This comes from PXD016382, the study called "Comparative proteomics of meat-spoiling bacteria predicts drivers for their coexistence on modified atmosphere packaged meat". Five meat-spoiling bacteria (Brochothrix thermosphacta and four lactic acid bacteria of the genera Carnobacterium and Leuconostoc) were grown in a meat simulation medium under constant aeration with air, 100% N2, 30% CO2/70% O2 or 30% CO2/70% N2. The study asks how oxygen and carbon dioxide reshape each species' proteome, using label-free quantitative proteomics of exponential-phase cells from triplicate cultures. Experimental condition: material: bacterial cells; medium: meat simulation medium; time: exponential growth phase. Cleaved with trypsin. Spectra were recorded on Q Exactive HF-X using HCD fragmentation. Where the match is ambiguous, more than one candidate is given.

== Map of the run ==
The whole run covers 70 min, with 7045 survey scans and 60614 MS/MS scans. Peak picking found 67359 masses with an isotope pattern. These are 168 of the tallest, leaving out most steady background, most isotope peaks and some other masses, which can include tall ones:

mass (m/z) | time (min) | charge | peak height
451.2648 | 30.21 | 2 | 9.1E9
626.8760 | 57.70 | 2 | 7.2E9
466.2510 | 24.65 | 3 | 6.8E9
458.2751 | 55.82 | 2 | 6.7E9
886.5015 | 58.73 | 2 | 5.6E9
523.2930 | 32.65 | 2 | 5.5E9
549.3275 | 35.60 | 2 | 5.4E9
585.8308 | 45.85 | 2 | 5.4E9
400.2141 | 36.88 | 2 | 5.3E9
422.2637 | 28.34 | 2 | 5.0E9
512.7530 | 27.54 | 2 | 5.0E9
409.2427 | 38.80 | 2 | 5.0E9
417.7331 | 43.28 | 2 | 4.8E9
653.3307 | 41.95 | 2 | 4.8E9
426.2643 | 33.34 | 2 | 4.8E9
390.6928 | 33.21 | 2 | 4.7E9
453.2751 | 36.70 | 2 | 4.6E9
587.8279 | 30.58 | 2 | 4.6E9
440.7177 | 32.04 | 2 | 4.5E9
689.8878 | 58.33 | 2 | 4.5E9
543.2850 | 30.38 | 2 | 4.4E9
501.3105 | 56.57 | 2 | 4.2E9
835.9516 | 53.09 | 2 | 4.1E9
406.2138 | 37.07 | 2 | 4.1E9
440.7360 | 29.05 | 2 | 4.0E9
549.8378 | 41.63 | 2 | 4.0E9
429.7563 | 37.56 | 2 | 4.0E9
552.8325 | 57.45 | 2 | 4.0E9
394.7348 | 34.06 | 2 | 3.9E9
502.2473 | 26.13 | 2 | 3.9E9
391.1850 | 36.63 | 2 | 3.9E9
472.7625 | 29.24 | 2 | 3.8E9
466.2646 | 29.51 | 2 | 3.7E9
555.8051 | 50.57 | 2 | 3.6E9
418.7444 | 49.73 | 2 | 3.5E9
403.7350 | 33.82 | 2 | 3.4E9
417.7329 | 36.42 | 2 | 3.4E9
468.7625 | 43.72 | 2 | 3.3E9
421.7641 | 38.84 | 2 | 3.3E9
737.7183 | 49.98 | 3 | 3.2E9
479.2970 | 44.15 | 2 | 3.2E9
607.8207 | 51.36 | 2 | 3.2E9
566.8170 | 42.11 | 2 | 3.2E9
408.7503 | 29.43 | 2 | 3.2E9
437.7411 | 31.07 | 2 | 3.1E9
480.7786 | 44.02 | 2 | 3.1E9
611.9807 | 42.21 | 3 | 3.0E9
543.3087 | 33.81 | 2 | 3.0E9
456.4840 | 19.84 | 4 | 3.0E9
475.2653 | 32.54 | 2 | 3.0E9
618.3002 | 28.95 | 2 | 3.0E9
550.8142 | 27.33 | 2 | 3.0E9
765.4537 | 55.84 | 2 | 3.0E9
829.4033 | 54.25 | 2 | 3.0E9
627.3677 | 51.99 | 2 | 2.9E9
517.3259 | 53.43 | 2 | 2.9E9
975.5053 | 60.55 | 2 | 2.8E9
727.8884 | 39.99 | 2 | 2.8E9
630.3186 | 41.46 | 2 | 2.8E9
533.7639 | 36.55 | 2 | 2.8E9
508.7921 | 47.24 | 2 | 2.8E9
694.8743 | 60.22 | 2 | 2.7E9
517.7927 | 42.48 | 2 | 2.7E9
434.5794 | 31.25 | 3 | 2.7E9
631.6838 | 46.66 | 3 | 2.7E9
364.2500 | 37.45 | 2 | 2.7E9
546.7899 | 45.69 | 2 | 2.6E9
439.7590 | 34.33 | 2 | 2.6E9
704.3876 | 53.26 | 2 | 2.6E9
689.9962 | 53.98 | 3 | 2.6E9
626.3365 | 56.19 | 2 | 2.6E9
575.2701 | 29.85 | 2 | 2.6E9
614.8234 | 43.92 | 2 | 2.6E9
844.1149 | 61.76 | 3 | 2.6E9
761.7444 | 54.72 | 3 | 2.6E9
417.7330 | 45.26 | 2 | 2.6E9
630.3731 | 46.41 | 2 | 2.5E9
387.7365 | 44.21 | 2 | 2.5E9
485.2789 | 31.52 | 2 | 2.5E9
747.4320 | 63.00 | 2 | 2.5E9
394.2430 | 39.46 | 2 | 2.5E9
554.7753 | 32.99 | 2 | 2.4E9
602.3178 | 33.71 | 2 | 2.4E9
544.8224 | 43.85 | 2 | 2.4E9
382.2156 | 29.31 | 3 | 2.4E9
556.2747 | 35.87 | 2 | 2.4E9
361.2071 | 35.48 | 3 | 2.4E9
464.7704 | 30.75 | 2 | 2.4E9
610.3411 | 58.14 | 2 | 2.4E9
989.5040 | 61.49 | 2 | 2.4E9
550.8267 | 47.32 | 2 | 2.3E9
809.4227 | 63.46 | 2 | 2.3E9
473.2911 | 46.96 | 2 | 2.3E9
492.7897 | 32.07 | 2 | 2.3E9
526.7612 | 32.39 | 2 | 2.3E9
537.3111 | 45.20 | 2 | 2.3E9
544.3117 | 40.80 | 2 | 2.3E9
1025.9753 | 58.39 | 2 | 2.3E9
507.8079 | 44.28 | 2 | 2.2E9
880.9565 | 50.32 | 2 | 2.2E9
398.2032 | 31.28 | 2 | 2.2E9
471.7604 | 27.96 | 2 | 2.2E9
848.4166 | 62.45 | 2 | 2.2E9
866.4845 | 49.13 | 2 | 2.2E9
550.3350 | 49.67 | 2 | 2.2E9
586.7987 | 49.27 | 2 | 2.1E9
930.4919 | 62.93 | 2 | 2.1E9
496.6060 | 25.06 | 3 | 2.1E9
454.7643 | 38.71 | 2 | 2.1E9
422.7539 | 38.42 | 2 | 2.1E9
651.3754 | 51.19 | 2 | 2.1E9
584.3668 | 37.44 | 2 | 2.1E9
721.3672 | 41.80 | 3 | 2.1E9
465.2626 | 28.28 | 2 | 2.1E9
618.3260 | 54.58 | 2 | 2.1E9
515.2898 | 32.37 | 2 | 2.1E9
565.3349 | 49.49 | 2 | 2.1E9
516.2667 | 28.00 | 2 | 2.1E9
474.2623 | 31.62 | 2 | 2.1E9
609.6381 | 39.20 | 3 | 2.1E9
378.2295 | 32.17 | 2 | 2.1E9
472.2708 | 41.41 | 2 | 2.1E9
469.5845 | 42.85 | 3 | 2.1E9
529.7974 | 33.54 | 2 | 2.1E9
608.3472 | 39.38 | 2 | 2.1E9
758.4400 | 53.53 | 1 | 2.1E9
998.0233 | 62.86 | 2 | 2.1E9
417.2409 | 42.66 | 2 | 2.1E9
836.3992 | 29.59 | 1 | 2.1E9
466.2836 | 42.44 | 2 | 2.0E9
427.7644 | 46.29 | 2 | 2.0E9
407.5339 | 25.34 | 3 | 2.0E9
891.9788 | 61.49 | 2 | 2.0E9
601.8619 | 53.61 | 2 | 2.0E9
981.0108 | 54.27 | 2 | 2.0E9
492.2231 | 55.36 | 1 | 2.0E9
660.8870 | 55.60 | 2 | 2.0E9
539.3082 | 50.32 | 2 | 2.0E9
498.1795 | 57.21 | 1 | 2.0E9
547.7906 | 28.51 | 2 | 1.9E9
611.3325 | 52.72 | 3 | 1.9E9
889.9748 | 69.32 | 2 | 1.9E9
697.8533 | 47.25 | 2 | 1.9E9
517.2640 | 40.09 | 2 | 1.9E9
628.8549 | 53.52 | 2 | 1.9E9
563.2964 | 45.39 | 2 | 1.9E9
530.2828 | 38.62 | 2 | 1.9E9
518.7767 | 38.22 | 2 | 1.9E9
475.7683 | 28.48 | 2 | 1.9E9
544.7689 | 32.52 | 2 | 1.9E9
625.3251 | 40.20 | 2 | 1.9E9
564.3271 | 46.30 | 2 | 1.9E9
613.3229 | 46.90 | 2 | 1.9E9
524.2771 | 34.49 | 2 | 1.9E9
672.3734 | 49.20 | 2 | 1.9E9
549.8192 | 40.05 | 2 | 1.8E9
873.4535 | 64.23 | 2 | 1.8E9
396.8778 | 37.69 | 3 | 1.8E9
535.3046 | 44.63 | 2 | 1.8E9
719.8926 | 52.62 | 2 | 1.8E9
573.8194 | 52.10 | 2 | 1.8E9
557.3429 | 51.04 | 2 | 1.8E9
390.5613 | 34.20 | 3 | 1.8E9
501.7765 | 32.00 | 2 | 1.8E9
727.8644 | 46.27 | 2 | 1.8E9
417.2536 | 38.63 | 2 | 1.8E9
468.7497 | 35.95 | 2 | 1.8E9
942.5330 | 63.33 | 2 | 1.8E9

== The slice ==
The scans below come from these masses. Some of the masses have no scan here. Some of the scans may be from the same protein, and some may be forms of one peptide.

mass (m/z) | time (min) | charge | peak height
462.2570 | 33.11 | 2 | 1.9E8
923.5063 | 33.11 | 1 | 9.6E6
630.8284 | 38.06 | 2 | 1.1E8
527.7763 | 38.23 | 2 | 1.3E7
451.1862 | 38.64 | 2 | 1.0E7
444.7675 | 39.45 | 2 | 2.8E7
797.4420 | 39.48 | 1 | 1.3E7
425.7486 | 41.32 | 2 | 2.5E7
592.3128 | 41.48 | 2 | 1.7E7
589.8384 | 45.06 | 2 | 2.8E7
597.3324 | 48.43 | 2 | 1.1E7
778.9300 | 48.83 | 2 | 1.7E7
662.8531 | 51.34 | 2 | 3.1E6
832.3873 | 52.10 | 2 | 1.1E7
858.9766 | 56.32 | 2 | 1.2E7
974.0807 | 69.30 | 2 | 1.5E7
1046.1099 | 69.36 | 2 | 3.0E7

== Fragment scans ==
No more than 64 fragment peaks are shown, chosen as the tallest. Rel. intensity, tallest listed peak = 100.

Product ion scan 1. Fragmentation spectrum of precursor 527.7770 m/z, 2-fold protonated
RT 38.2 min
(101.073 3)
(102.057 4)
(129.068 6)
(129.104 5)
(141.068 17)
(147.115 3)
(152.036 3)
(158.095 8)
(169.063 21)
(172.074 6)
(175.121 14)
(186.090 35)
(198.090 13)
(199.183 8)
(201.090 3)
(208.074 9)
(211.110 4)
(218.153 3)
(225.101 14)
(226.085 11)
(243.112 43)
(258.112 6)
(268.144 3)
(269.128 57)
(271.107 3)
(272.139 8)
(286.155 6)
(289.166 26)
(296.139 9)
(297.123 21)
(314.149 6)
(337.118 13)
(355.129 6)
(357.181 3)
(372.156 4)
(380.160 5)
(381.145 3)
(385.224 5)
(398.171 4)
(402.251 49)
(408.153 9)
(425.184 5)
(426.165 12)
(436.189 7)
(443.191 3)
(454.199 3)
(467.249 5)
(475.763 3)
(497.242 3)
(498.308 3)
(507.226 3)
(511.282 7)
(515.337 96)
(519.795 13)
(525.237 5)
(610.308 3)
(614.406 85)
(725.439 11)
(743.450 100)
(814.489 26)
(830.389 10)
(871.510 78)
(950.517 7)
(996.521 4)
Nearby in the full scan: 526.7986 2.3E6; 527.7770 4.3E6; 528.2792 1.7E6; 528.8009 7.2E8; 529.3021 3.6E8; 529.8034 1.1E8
Ranking:
1. QISTFVM[Oxidation]GR | 60%
Annotated peaks: 175.12 (y1); 158.10 (y1-NH3); 101.07 (a1)

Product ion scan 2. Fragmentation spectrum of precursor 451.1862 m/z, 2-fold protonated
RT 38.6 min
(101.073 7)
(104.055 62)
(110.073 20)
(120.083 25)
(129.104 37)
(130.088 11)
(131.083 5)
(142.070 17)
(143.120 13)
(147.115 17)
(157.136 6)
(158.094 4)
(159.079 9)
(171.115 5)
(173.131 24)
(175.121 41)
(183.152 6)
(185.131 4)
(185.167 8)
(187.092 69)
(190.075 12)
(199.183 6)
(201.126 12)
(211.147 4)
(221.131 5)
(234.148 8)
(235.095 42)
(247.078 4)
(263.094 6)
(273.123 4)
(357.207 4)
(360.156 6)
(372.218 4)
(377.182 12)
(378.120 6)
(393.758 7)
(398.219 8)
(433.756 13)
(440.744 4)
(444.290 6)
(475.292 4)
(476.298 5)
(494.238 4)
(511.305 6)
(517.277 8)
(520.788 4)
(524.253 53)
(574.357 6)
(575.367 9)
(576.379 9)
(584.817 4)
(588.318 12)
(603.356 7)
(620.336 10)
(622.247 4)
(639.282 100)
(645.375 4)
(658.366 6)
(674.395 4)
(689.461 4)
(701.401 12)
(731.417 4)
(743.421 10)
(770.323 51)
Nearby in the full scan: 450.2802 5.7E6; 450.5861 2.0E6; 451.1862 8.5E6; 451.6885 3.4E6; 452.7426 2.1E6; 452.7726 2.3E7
Ranking:
1. MMDFSDR | 99%
Annotated peaks: 175.12 (y1); 377.18 (y3); 524.25 (y4); 639.28 (y5); 770.32 (y6); 263.09 (b2); 378.12 (b3); 158.09 (y1-NH3); 273.12 (y2-NH3); 360.16 (y3-NH3); 235.10 (a2); 247.08 (int. MD); 104.06 (imm(M)); 120.08 (imm(F))

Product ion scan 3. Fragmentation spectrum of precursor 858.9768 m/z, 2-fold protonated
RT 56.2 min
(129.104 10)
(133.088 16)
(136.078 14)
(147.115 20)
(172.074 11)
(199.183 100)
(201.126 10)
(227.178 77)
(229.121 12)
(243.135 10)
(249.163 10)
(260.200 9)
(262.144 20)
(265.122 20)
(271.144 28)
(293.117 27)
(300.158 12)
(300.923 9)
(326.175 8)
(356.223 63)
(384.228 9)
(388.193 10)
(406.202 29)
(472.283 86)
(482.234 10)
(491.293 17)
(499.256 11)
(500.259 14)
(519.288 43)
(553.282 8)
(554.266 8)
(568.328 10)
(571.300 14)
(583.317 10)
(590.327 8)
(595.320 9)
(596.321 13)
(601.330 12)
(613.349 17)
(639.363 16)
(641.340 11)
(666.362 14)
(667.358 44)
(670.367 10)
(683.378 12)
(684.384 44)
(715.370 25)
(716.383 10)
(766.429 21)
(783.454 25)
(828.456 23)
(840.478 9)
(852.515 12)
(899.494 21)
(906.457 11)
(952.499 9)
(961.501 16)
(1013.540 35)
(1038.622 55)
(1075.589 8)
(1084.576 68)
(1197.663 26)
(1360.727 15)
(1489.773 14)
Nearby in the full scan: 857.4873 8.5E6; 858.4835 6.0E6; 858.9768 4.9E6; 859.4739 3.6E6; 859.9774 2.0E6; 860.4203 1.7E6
Ranking:
1. LIEYIANALNEPIDK via the M+1 peak | 99%
Annotated peaks: 147.12 (y1); 262.14 (y2); 472.28 (y4); 601.33 (y5); 715.37 (y6); 828.46 (y7); 899.49 (y8); 1013.54 (y9); 1084.58 (y10); 1197.66 (y11); 1360.73 (y12); 1489.77 (y13); 227.18 (b2); 356.22 (b3); 519.29 (b4); 129.10 (y1-H2O); 583.32 (y5-H2O); 590.33 (y11-H2O++); 199.18 (a2); 491.29 (a4); 201.13 (int. ID-CO); 229.12 (int. ID); 243.14 (int. IE); 265.12 (int. EY-CO); 293.12 (int. EY); 326.18 (int. PID); 388.19 (int. IEY-H2O); 406.20 (int. IEY); 136.08 (imm(Y))

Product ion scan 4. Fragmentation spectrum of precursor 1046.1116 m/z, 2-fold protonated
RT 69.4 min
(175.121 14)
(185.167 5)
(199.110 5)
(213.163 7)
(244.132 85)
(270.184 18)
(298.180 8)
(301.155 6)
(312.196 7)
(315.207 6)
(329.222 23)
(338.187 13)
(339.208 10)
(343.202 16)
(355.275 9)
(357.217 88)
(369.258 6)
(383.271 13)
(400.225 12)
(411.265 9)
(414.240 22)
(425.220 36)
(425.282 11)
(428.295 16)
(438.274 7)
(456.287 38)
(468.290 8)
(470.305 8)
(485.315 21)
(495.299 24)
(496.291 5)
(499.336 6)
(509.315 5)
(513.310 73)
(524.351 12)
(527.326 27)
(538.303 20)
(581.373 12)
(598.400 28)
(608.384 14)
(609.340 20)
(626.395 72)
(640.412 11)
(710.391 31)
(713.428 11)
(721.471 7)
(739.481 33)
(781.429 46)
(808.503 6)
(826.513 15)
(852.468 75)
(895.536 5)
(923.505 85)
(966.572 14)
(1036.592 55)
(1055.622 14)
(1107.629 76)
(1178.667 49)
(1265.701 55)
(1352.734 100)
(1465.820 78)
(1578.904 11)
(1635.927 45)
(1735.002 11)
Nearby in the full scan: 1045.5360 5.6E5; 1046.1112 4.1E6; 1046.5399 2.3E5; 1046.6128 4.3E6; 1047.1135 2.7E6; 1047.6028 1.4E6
Ranking:
1. SGVIVGILSSAALAAATALSYR | 99%
Annotated peaks: 175.12 (y1); 338.19 (y2); 425.22 (y3); 538.30 (y4); 609.34 (y5); 710.39 (y6); 781.43 (y7); 852.47 (y8); 923.51 (y9); 1036.59 (y10); 1107.63 (y11); 1178.67 (y12); 1265.70 (y13); 1352.73 (y14); 1465.82 (y15); 1578.90 (y16); 1635.93 (y17); 1735.00 (y18); 244.13 (b3); 357.22 (b4); 456.29 (b5); 513.31 (b6); 626.40 (b7); 739.48 (b8); 826.51 (b9); 1055.62 (b12); 339.21 (b4-H2O); 438.27 (b5-H2O); 495.30 (b6-H2O); 608.38 (b7-H2O); 721.47 (b8-H2O); 808.50 (b9-H2O); 895.54 (b10-H2O); 966.57 (b11-H2O); 329.22 (a4); 428.30 (a5); 485.32 (a6); 598.40 (a7); 185.17 (int. VI-CO); 213.16 (int. VI); 270.18 (int. GVI); 343.20 (int. SAAL); 383.27 (int. IVGI)

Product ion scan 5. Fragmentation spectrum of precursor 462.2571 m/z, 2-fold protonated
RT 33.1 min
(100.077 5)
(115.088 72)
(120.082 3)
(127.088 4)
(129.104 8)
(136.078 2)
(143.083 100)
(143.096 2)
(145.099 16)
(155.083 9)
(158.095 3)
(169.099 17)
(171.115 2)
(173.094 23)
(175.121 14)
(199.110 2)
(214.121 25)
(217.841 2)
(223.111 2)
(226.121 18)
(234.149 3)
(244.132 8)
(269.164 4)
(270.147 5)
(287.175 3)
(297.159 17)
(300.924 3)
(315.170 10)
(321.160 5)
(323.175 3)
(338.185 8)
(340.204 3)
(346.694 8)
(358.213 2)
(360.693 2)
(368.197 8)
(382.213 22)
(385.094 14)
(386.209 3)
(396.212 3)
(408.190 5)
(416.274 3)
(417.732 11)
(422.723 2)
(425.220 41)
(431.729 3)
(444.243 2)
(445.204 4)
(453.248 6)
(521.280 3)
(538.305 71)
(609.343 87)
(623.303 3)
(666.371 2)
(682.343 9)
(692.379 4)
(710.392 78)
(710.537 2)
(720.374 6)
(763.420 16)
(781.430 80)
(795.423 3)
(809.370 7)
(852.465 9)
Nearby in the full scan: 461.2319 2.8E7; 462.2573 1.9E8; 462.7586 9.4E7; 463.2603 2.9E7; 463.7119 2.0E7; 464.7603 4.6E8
Compared with scan 4, the neutral mass is about 1167.71 Da lighter. Recurring here: that scan's y1, y2, y3, y4, y5, y6, y7 and y8.
Ranking:
1. AAATALSYR | 99%
Annotated peaks: 175.12 (y1); 338.19 (y2); 425.22 (y3); 538.31 (y4); 609.34 (y5); 710.39 (y6); 781.43 (y7); 852.47 (y8); 143.08 (b2); 214.12 (b3); 315.17 (b4); 386.21 (b5); 158.10 (y1-NH3); 321.16 (y2-NH3); 408.19 (y3-NH3); 521.28 (y4-NH3); 692.38 (y6-H2O); 346.69 (y6-H2O++); 763.42 (y7-H2O); 382.21 (y7-H2O++); 417.73 (y8-H2O++); 297.16 (b4-H2O); 368.20 (b5-H2O); 115.09 (a2); 287.18 (a4); 358.21 (a5); 453.25 (parent-H2O++); 145.10 (int. AT-CO); 155.08 (int. AT-H2O); 173.09 (int. AT); 226.12 (int. AAT-H2O); 244.13 (int. AAT); 136.08 (imm(Y))

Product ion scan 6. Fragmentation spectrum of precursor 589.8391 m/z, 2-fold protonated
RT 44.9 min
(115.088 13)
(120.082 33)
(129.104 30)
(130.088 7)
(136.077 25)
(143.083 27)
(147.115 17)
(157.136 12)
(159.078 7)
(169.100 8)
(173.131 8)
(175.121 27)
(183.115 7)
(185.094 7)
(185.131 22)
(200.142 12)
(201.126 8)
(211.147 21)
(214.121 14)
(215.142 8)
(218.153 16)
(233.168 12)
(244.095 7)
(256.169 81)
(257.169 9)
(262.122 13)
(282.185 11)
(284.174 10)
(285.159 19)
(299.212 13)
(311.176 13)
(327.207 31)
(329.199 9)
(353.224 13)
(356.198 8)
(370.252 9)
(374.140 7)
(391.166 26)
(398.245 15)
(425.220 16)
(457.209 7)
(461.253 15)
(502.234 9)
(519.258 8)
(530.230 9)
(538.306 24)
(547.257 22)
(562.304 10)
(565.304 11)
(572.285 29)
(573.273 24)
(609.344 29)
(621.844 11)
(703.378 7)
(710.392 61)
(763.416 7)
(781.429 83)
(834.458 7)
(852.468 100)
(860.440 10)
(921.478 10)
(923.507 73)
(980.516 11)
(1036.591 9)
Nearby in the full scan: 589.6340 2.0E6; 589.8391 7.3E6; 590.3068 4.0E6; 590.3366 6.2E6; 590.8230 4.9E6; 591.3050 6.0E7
Against scan 5, this peptide measures about 255.16 Da heavier. Recurring here: that scan's b2, y1, y3, y4, y5, y6, y7 and y8.
Ranking:
1. AALAAATALSYR | 99%
Annotated peaks: 175.12 (y1); 425.22 (y3); 538.31 (y4); 609.34 (y5); 710.39 (y6); 781.43 (y7); 852.47 (y8); 923.51 (y9); 1036.59 (y10); 143.08 (b2); 256.17 (b3); 327.21 (b4); 398.25 (b5); 763.42 (y7-H2O); 834.46 (y8-H2O); 115.09 (a2); 299.21 (a4); 370.25 (a5); 157.14 (int. AL-CO); 173.13 (int. LS-CO); 183.12 (int. LS-H2O); 185.13 (int. AL); 201.13 (int. LS); 214.12 (int. AAA); 136.08 (imm(Y))

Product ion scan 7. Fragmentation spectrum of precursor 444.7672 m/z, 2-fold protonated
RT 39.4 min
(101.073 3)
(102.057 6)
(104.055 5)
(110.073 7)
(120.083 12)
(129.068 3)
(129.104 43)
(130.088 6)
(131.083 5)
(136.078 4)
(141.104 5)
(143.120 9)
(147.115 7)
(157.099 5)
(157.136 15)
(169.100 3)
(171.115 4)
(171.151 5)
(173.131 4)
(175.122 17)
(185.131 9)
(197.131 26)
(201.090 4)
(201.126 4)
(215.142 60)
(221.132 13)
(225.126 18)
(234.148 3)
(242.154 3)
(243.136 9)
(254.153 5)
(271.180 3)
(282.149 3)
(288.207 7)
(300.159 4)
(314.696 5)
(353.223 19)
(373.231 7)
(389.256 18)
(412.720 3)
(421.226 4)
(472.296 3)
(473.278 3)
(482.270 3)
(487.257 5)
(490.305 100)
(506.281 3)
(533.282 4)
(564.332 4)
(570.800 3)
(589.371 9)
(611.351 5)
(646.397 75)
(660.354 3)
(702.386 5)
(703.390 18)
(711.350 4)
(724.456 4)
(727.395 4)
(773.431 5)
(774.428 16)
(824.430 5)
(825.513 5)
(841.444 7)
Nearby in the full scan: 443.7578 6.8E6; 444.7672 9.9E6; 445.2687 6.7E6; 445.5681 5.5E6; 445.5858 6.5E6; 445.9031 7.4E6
Ranking:
1. ELGVTTIR | 99%
Annotated peaks: 175.12 (y1); 288.21 (y2); 389.26 (y3); 490.31 (y4); 589.37 (y5); 646.40 (y6); 243.14 (b2); 300.16 (b3); 271.18 (y2-NH3); 472.30 (y4-H2O); 473.28 (y4-NH3); 314.70 (y6-H2O++); 225.13 (b2-H2O); 282.15 (b3-H2O); 482.27 (b5-H2O); 102.06 (a1); 215.14 (a2); 129.10 (int. GV-CO); 143.12 (int. LG-CO); 157.10 (int. GV); 171.12 (int. LG); 173.13 (int. VT-CO); 201.13 (int. VT)

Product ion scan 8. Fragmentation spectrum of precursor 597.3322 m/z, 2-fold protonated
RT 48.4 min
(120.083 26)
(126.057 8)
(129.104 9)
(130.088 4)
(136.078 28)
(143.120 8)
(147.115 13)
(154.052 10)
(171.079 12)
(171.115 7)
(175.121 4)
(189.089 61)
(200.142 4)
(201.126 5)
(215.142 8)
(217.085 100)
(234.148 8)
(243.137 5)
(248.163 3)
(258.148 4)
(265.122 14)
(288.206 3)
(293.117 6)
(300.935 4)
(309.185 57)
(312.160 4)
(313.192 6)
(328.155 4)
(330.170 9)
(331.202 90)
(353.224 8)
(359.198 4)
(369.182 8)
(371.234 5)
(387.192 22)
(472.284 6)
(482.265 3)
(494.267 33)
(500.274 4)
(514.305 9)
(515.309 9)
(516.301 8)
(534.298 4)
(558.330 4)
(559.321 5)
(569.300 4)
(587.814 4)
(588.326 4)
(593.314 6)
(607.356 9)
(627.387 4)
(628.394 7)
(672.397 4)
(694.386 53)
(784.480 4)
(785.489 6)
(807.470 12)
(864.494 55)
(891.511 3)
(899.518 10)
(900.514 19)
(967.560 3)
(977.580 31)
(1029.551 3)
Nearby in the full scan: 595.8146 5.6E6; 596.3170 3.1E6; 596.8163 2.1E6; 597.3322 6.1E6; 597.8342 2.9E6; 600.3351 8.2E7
Ranking:
1. SELGISIYPSK | 99%
Annotated peaks: 147.12 (y1); 234.15 (y2); 331.20 (y3); 494.27 (y4); 607.36 (y5); 694.39 (y6); 807.47 (y7); 864.49 (y8); 977.58 (y9); 217.09 (b2); 330.17 (b3); 387.19 (b4); 500.27 (b5); 129.10 (y1-H2O); 130.09 (y1-NH3); 313.19 (y3-H2O); 312.16 (b3-H2O); 369.18 (b4-H2O); 482.27 (b5-H2O); 569.30 (b6-H2O); 189.09 (a2); 359.20 (a4); 472.28 (a5); 588.33 (parent-H2O++); 143.12 (int. LG-CO); 171.12 (int. LG); 201.13 (int. IS); 215.14 (int. EL-CO); 243.14 (int. EL); 258.15 (int. GIS); 371.23 (int. LGIS); 136.08 (imm(Y))

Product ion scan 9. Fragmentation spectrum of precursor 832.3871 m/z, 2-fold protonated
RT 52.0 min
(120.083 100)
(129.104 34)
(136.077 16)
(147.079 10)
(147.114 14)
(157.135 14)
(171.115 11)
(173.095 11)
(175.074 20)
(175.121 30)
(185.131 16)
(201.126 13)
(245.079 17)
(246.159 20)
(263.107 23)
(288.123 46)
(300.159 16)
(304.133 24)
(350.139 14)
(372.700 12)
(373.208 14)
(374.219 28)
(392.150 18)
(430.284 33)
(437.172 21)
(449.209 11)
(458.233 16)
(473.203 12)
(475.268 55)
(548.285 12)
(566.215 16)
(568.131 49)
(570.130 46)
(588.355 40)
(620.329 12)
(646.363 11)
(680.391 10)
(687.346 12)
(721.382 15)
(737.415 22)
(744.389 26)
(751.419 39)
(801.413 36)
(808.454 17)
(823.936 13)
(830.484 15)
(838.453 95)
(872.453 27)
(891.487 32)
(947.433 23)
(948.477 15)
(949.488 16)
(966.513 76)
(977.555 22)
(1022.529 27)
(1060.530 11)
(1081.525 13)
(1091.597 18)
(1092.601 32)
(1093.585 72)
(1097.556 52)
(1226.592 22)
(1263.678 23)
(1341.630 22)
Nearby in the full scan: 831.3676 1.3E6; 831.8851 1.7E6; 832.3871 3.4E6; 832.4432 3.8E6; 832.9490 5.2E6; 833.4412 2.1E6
Ranking:
1. SSFDEMQSYLTQAR via the M+1 peak | 99%
Annotated peaks: 175.12 (y1); 246.16 (y2); 374.22 (y3); 475.27 (y4); 588.36 (y5); 751.42 (y6); 838.45 (y7); 966.51 (y8); 1097.56 (y9); 1226.59 (y10); 1341.63 (y11); 175.07 (b2); 437.17 (b4); 566.22 (b5); 949.49 (y8-NH3); 304.13 (b3-H2O); 147.08 (a2); 245.08 (int. DE); 263.11 (int. FD); 350.14 (int. SFD); 392.15 (int. FDE); 120.08 (imm(F)); 136.08 (imm(Y))

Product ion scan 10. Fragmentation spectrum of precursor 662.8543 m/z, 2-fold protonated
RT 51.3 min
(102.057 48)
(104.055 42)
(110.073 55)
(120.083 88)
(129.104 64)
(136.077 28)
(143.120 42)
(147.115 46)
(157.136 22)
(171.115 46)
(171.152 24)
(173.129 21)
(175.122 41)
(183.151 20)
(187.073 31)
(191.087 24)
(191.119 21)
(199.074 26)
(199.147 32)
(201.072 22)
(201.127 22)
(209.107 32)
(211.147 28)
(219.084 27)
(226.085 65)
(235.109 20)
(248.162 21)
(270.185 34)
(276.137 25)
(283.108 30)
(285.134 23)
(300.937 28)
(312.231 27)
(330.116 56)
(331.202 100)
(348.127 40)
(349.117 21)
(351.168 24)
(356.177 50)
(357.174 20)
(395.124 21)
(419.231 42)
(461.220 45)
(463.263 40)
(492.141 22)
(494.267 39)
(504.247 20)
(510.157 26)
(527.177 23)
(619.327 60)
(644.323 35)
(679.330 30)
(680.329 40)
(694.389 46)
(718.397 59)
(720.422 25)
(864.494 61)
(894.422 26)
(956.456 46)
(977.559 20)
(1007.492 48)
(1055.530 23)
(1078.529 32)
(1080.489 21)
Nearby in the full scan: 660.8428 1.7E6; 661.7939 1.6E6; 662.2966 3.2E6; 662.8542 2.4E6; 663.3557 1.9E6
Against scan 8, the neutral mass is about 131.04 Da heavier. Recurring here: that scan's y1, y3, y4, y6 and y8. Shifted by that mass: scan 8's b2 to 348.13 (b3 here).
Ranking:
1. MSELGISIYPSK | 99%
Annotated peaks: 147.12 (y1); 331.20 (y3); 494.27 (y4); 694.39 (y6); 864.49 (y8); 219.08 (b2); 348.13 (b3); 129.10 (y1-H2O); 201.07 (b2-H2O); 330.12 (b3-H2O); 191.09 (a2); 102.06 (imm(E)); 104.06 (imm(M)); 136.08 (imm(Y))

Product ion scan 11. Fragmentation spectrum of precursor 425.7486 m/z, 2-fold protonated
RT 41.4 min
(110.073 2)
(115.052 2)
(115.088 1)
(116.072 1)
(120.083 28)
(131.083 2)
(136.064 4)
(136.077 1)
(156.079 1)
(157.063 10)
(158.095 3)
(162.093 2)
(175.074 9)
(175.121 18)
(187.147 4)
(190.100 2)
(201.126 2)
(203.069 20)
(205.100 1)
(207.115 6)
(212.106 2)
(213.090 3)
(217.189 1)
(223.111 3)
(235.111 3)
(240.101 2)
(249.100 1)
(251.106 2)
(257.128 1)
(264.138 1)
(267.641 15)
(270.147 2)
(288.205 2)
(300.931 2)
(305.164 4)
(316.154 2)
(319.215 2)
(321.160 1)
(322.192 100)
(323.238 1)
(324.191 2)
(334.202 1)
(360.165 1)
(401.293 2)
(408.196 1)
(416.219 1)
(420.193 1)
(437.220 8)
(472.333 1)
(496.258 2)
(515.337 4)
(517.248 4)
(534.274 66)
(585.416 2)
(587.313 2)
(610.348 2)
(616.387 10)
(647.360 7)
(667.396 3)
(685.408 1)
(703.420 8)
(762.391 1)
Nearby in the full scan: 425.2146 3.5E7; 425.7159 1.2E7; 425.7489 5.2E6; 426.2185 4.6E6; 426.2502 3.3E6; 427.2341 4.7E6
Ranking:
1. FSTNIIR | 99%
Annotated peaks: 175.12 (y1); 288.21 (y2); 401.29 (y3); 515.34 (y4); 616.39 (y5); 703.42 (y6); 235.11 (b2); 158.10 (y1-NH3); 685.41 (y6-H2O); 207.12 (a2); 416.22 (int. STNI); 120.08 (imm(F))
Likely interfering peptide: SDIPDFR, 2+, precursor 425.21. Ions: 203.07 (b2); 316.15 (b3); 322.19 (y2); 437.22 (y3); 534.27 (y4); 647.36 (y5); 762.39 (y6)

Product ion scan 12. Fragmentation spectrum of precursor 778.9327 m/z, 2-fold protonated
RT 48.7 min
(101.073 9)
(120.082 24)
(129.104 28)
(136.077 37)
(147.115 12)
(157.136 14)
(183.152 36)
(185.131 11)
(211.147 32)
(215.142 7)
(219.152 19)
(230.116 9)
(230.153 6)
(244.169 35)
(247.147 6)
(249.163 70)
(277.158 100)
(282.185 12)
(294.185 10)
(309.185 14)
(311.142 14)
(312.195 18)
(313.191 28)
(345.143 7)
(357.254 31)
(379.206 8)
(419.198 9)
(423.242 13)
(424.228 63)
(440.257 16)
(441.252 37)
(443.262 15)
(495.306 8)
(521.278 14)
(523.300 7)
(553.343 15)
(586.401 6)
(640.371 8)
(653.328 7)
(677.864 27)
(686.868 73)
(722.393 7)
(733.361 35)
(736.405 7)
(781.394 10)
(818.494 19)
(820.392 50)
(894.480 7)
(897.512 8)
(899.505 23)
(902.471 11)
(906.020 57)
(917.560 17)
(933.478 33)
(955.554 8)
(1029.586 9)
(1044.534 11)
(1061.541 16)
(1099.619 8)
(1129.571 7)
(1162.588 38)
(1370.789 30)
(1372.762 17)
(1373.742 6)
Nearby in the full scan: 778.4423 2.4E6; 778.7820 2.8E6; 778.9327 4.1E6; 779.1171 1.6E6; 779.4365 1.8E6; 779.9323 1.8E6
Ranking:
1. IAPLTQLSPDNYPK | 99%
Annotated peaks: 147.12 (y1); 244.17 (y2); 521.28 (y4); 733.36 (y6); 820.39 (y7); 933.48 (y8); 1061.54 (y9); 1162.59 (y10); 686.87 (y12++); 722.39 (y13++); 185.13 (b2); 282.19 (b3); 129.10 (y1-H2O); 677.86 (y12-H2O++); 157.14 (a2); 294.19 (int. PLT-H2O); 312.20 (int. PLT); 440.26 (int. PLTQ); 553.34 (int. PLTQL); 640.37 (int. PLTQLS); 101.07 (imm(Q)); 136.08 (imm(Y))
Likely interfering peptide: IYFVPSKQPDQIVTMTKPLK, 3+, precursor 778.45. Ions: 277.16 (b2); 357.25 (y3); 424.23 (b3); 523.30 (b4); 586.40 (y5); 818.49 (y7); 917.56 (y8); 1370.79 (y12)

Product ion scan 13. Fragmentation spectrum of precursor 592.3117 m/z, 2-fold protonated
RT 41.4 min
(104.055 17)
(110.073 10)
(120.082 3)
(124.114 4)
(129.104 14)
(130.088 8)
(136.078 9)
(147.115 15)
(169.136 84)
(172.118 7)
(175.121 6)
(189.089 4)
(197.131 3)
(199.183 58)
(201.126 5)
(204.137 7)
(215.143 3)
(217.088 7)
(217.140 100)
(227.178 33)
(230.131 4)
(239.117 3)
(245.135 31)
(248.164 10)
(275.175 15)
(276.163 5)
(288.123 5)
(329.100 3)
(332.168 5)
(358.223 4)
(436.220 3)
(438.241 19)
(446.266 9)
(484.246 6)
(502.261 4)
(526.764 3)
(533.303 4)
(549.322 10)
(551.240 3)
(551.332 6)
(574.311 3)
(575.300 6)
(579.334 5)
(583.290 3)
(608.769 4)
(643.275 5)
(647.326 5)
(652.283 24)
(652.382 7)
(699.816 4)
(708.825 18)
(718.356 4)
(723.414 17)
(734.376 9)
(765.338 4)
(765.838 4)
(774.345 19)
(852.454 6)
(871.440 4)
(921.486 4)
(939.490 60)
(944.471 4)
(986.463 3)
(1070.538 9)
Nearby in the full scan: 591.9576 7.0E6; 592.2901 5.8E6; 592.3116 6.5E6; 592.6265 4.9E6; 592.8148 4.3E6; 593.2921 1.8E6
Ranking:
1. LMSEATLYAGK | 99%
Annotated peaks: 147.12 (y1); 204.14 (y2); 275.18 (y3); 438.24 (y4); 723.41 (y7); 852.45 (y8); 939.49 (y9); 1070.54 (y10); 245.14 (b2); 332.17 (b3); 129.10 (y1-H2O); 130.09 (y1-NH3); 921.49 (y9-H2O); 526.76 (y10-H2O++); 217.14 (a2); 197.13 (int. TL-H2O); 215.14 (int. TL); 288.12 (int. SEA); 104.06 (imm(M)); 136.08 (imm(Y))
Likely interfering peptide: LLMLSDDDHSNSPTTK, 3+, precursor 591.96. Ions: 227.18 (b2); 248.16 (y2); 358.22 (b3); 446.27 (y4); 533.30 (y5); 734.38 (y7); 871.44 (y8); 986.46 (y9)

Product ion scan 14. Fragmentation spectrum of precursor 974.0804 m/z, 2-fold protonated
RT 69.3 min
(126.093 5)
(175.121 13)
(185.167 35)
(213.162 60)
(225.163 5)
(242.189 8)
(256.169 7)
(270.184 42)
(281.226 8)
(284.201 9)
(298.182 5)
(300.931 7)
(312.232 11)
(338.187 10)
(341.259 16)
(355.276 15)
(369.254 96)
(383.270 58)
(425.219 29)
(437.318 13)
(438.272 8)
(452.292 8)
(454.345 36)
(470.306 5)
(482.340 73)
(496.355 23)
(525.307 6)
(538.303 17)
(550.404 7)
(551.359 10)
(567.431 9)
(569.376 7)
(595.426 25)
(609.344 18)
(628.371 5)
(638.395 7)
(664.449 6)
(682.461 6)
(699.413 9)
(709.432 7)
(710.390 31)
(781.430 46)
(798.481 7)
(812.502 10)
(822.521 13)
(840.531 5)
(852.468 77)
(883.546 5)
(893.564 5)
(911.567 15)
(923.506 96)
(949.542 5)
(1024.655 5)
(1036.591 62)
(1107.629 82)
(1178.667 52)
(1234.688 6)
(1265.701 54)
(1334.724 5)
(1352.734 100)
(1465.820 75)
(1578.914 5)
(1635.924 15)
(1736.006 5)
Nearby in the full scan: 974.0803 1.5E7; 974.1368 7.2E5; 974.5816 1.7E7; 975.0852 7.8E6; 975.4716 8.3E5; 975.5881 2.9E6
Relative to scan 4, this peptide measures about 144.06 Da lighter. Recurring here: that scan's y10, y11, y12, y13, y14, y15, y16 and y17. Moved by the same mass: scan 4's b5 to 312.23 (b3 here), b6 to 369.25 (b4 here), b7 to 482.34 (b5 here), b8 to 595.43 (b6 here), b9 to 682.46 (b7 here).
Ranking:
1. VIVGILSSAALAAATALSYR | 99%
Annotated peaks: 175.12 (y1); 338.19 (y2); 425.22 (y3); 538.30 (y4); 609.34 (y5); 710.39 (y6); 781.43 (y7); 852.47 (y8); 923.51 (y9); 1036.59 (y10); 1107.63 (y11); 1178.67 (y12); 1265.70 (y13); 1352.73 (y14); 1465.82 (y15); 1578.91 (y16); 1635.92 (y17); 213.16 (b2); 312.23 (b3); 369.25 (b4); 482.34 (b5); 595.43 (b6); 682.46 (b7); 840.53 (b9); 911.57 (b10); 1024.66 (b11); 1334.72 (y14-H2O); 664.45 (b7-H2O); 822.52 (b9-H2O); 893.56 (b10-H2O); 185.17 (a2); 341.26 (a4); 454.35 (a5); 567.43 (a6); 256.17 (int. AAL); 270.18 (int. IVG); 284.20 (int. GIL); 383.27 (int. IVGI)

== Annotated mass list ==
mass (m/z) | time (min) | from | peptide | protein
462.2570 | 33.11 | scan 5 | AAATALSYR | DUF3042 family protein (A0A9Q3SXZ2)
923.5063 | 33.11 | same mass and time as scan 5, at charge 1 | AAATALSYR | DUF3042 family protein (A0A9Q3SXZ2)
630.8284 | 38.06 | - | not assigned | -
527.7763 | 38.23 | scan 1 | QISTFVM[Oxidation]GR (uncertain) | Dihydrofolate reductase (A0A9Q3SXA7), if the peptide is right
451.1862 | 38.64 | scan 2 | MMDFSDR | fabH
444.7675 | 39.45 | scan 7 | ELGVTTIR | 6-phospho-N-acetylmuramidase N-terminal domain-containing protein (A0ABM9V0C2)
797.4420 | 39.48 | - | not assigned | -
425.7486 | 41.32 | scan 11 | FSTNIIR | fabH
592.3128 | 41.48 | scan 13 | LMSEATLYAGK | Dihydrofolate reductase (A0A9Q3SXA7)
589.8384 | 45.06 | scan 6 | AALAAATALSYR | DUF3042 family protein (A0A9Q3SXZ2)
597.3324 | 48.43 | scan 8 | SELGISIYPSK | 6-phospho-N-acetylmuramidase N-terminal domain-containing protein (A0ABM9V0C2)
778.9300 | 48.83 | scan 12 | IAPLTQLSPDNYPK | fabH
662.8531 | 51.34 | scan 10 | MSELGISIYPSK | 6-phospho-N-acetylmuramidase N-terminal domain-containing protein (A0ABM9V0C2)
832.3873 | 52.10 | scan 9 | SSFDEMQSYLTQAR via the M+1 peak | 6-phospho-N-acetylmuramidase N-terminal domain-containing protein (A0ABM9V0C2)
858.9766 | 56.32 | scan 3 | LIEYIANALNEPIDK via the M+1 peak | fabH
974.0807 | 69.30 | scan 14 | VIVGILSSAALAAATALSYR | DUF3042 family protein (A0A9Q3SXZ2)
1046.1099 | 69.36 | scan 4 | SGVIVGILSSAALAAATALSYR | DUF3042 family protein (A0A9Q3SXZ2)

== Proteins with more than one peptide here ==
- Scans 2, 3, 11 and 12: 4 peptides of Beta-ketoacyl-[acyl-carrier-protein] synthase III (fabH, A0AB35FXZ3). These scans cover residues 146-152, 196-209 and 258-279 of its 324 residues.
- Scans 4, 5, 6 and 14: 4 peptides of DUF3042 family protein (C122C_1994, A0A9Q3SXZ2). These scans cover residues 6-27 of its 60 residues.
- Scans 7, 8, 9 and 10: 4 peptides of 6-phospho-N-acetylmuramidase N-terminal domain-containing protein (C122C_1298, A0ABM9V0C2). These scans cover residues 1-26 and 89-96 of its 115 residues.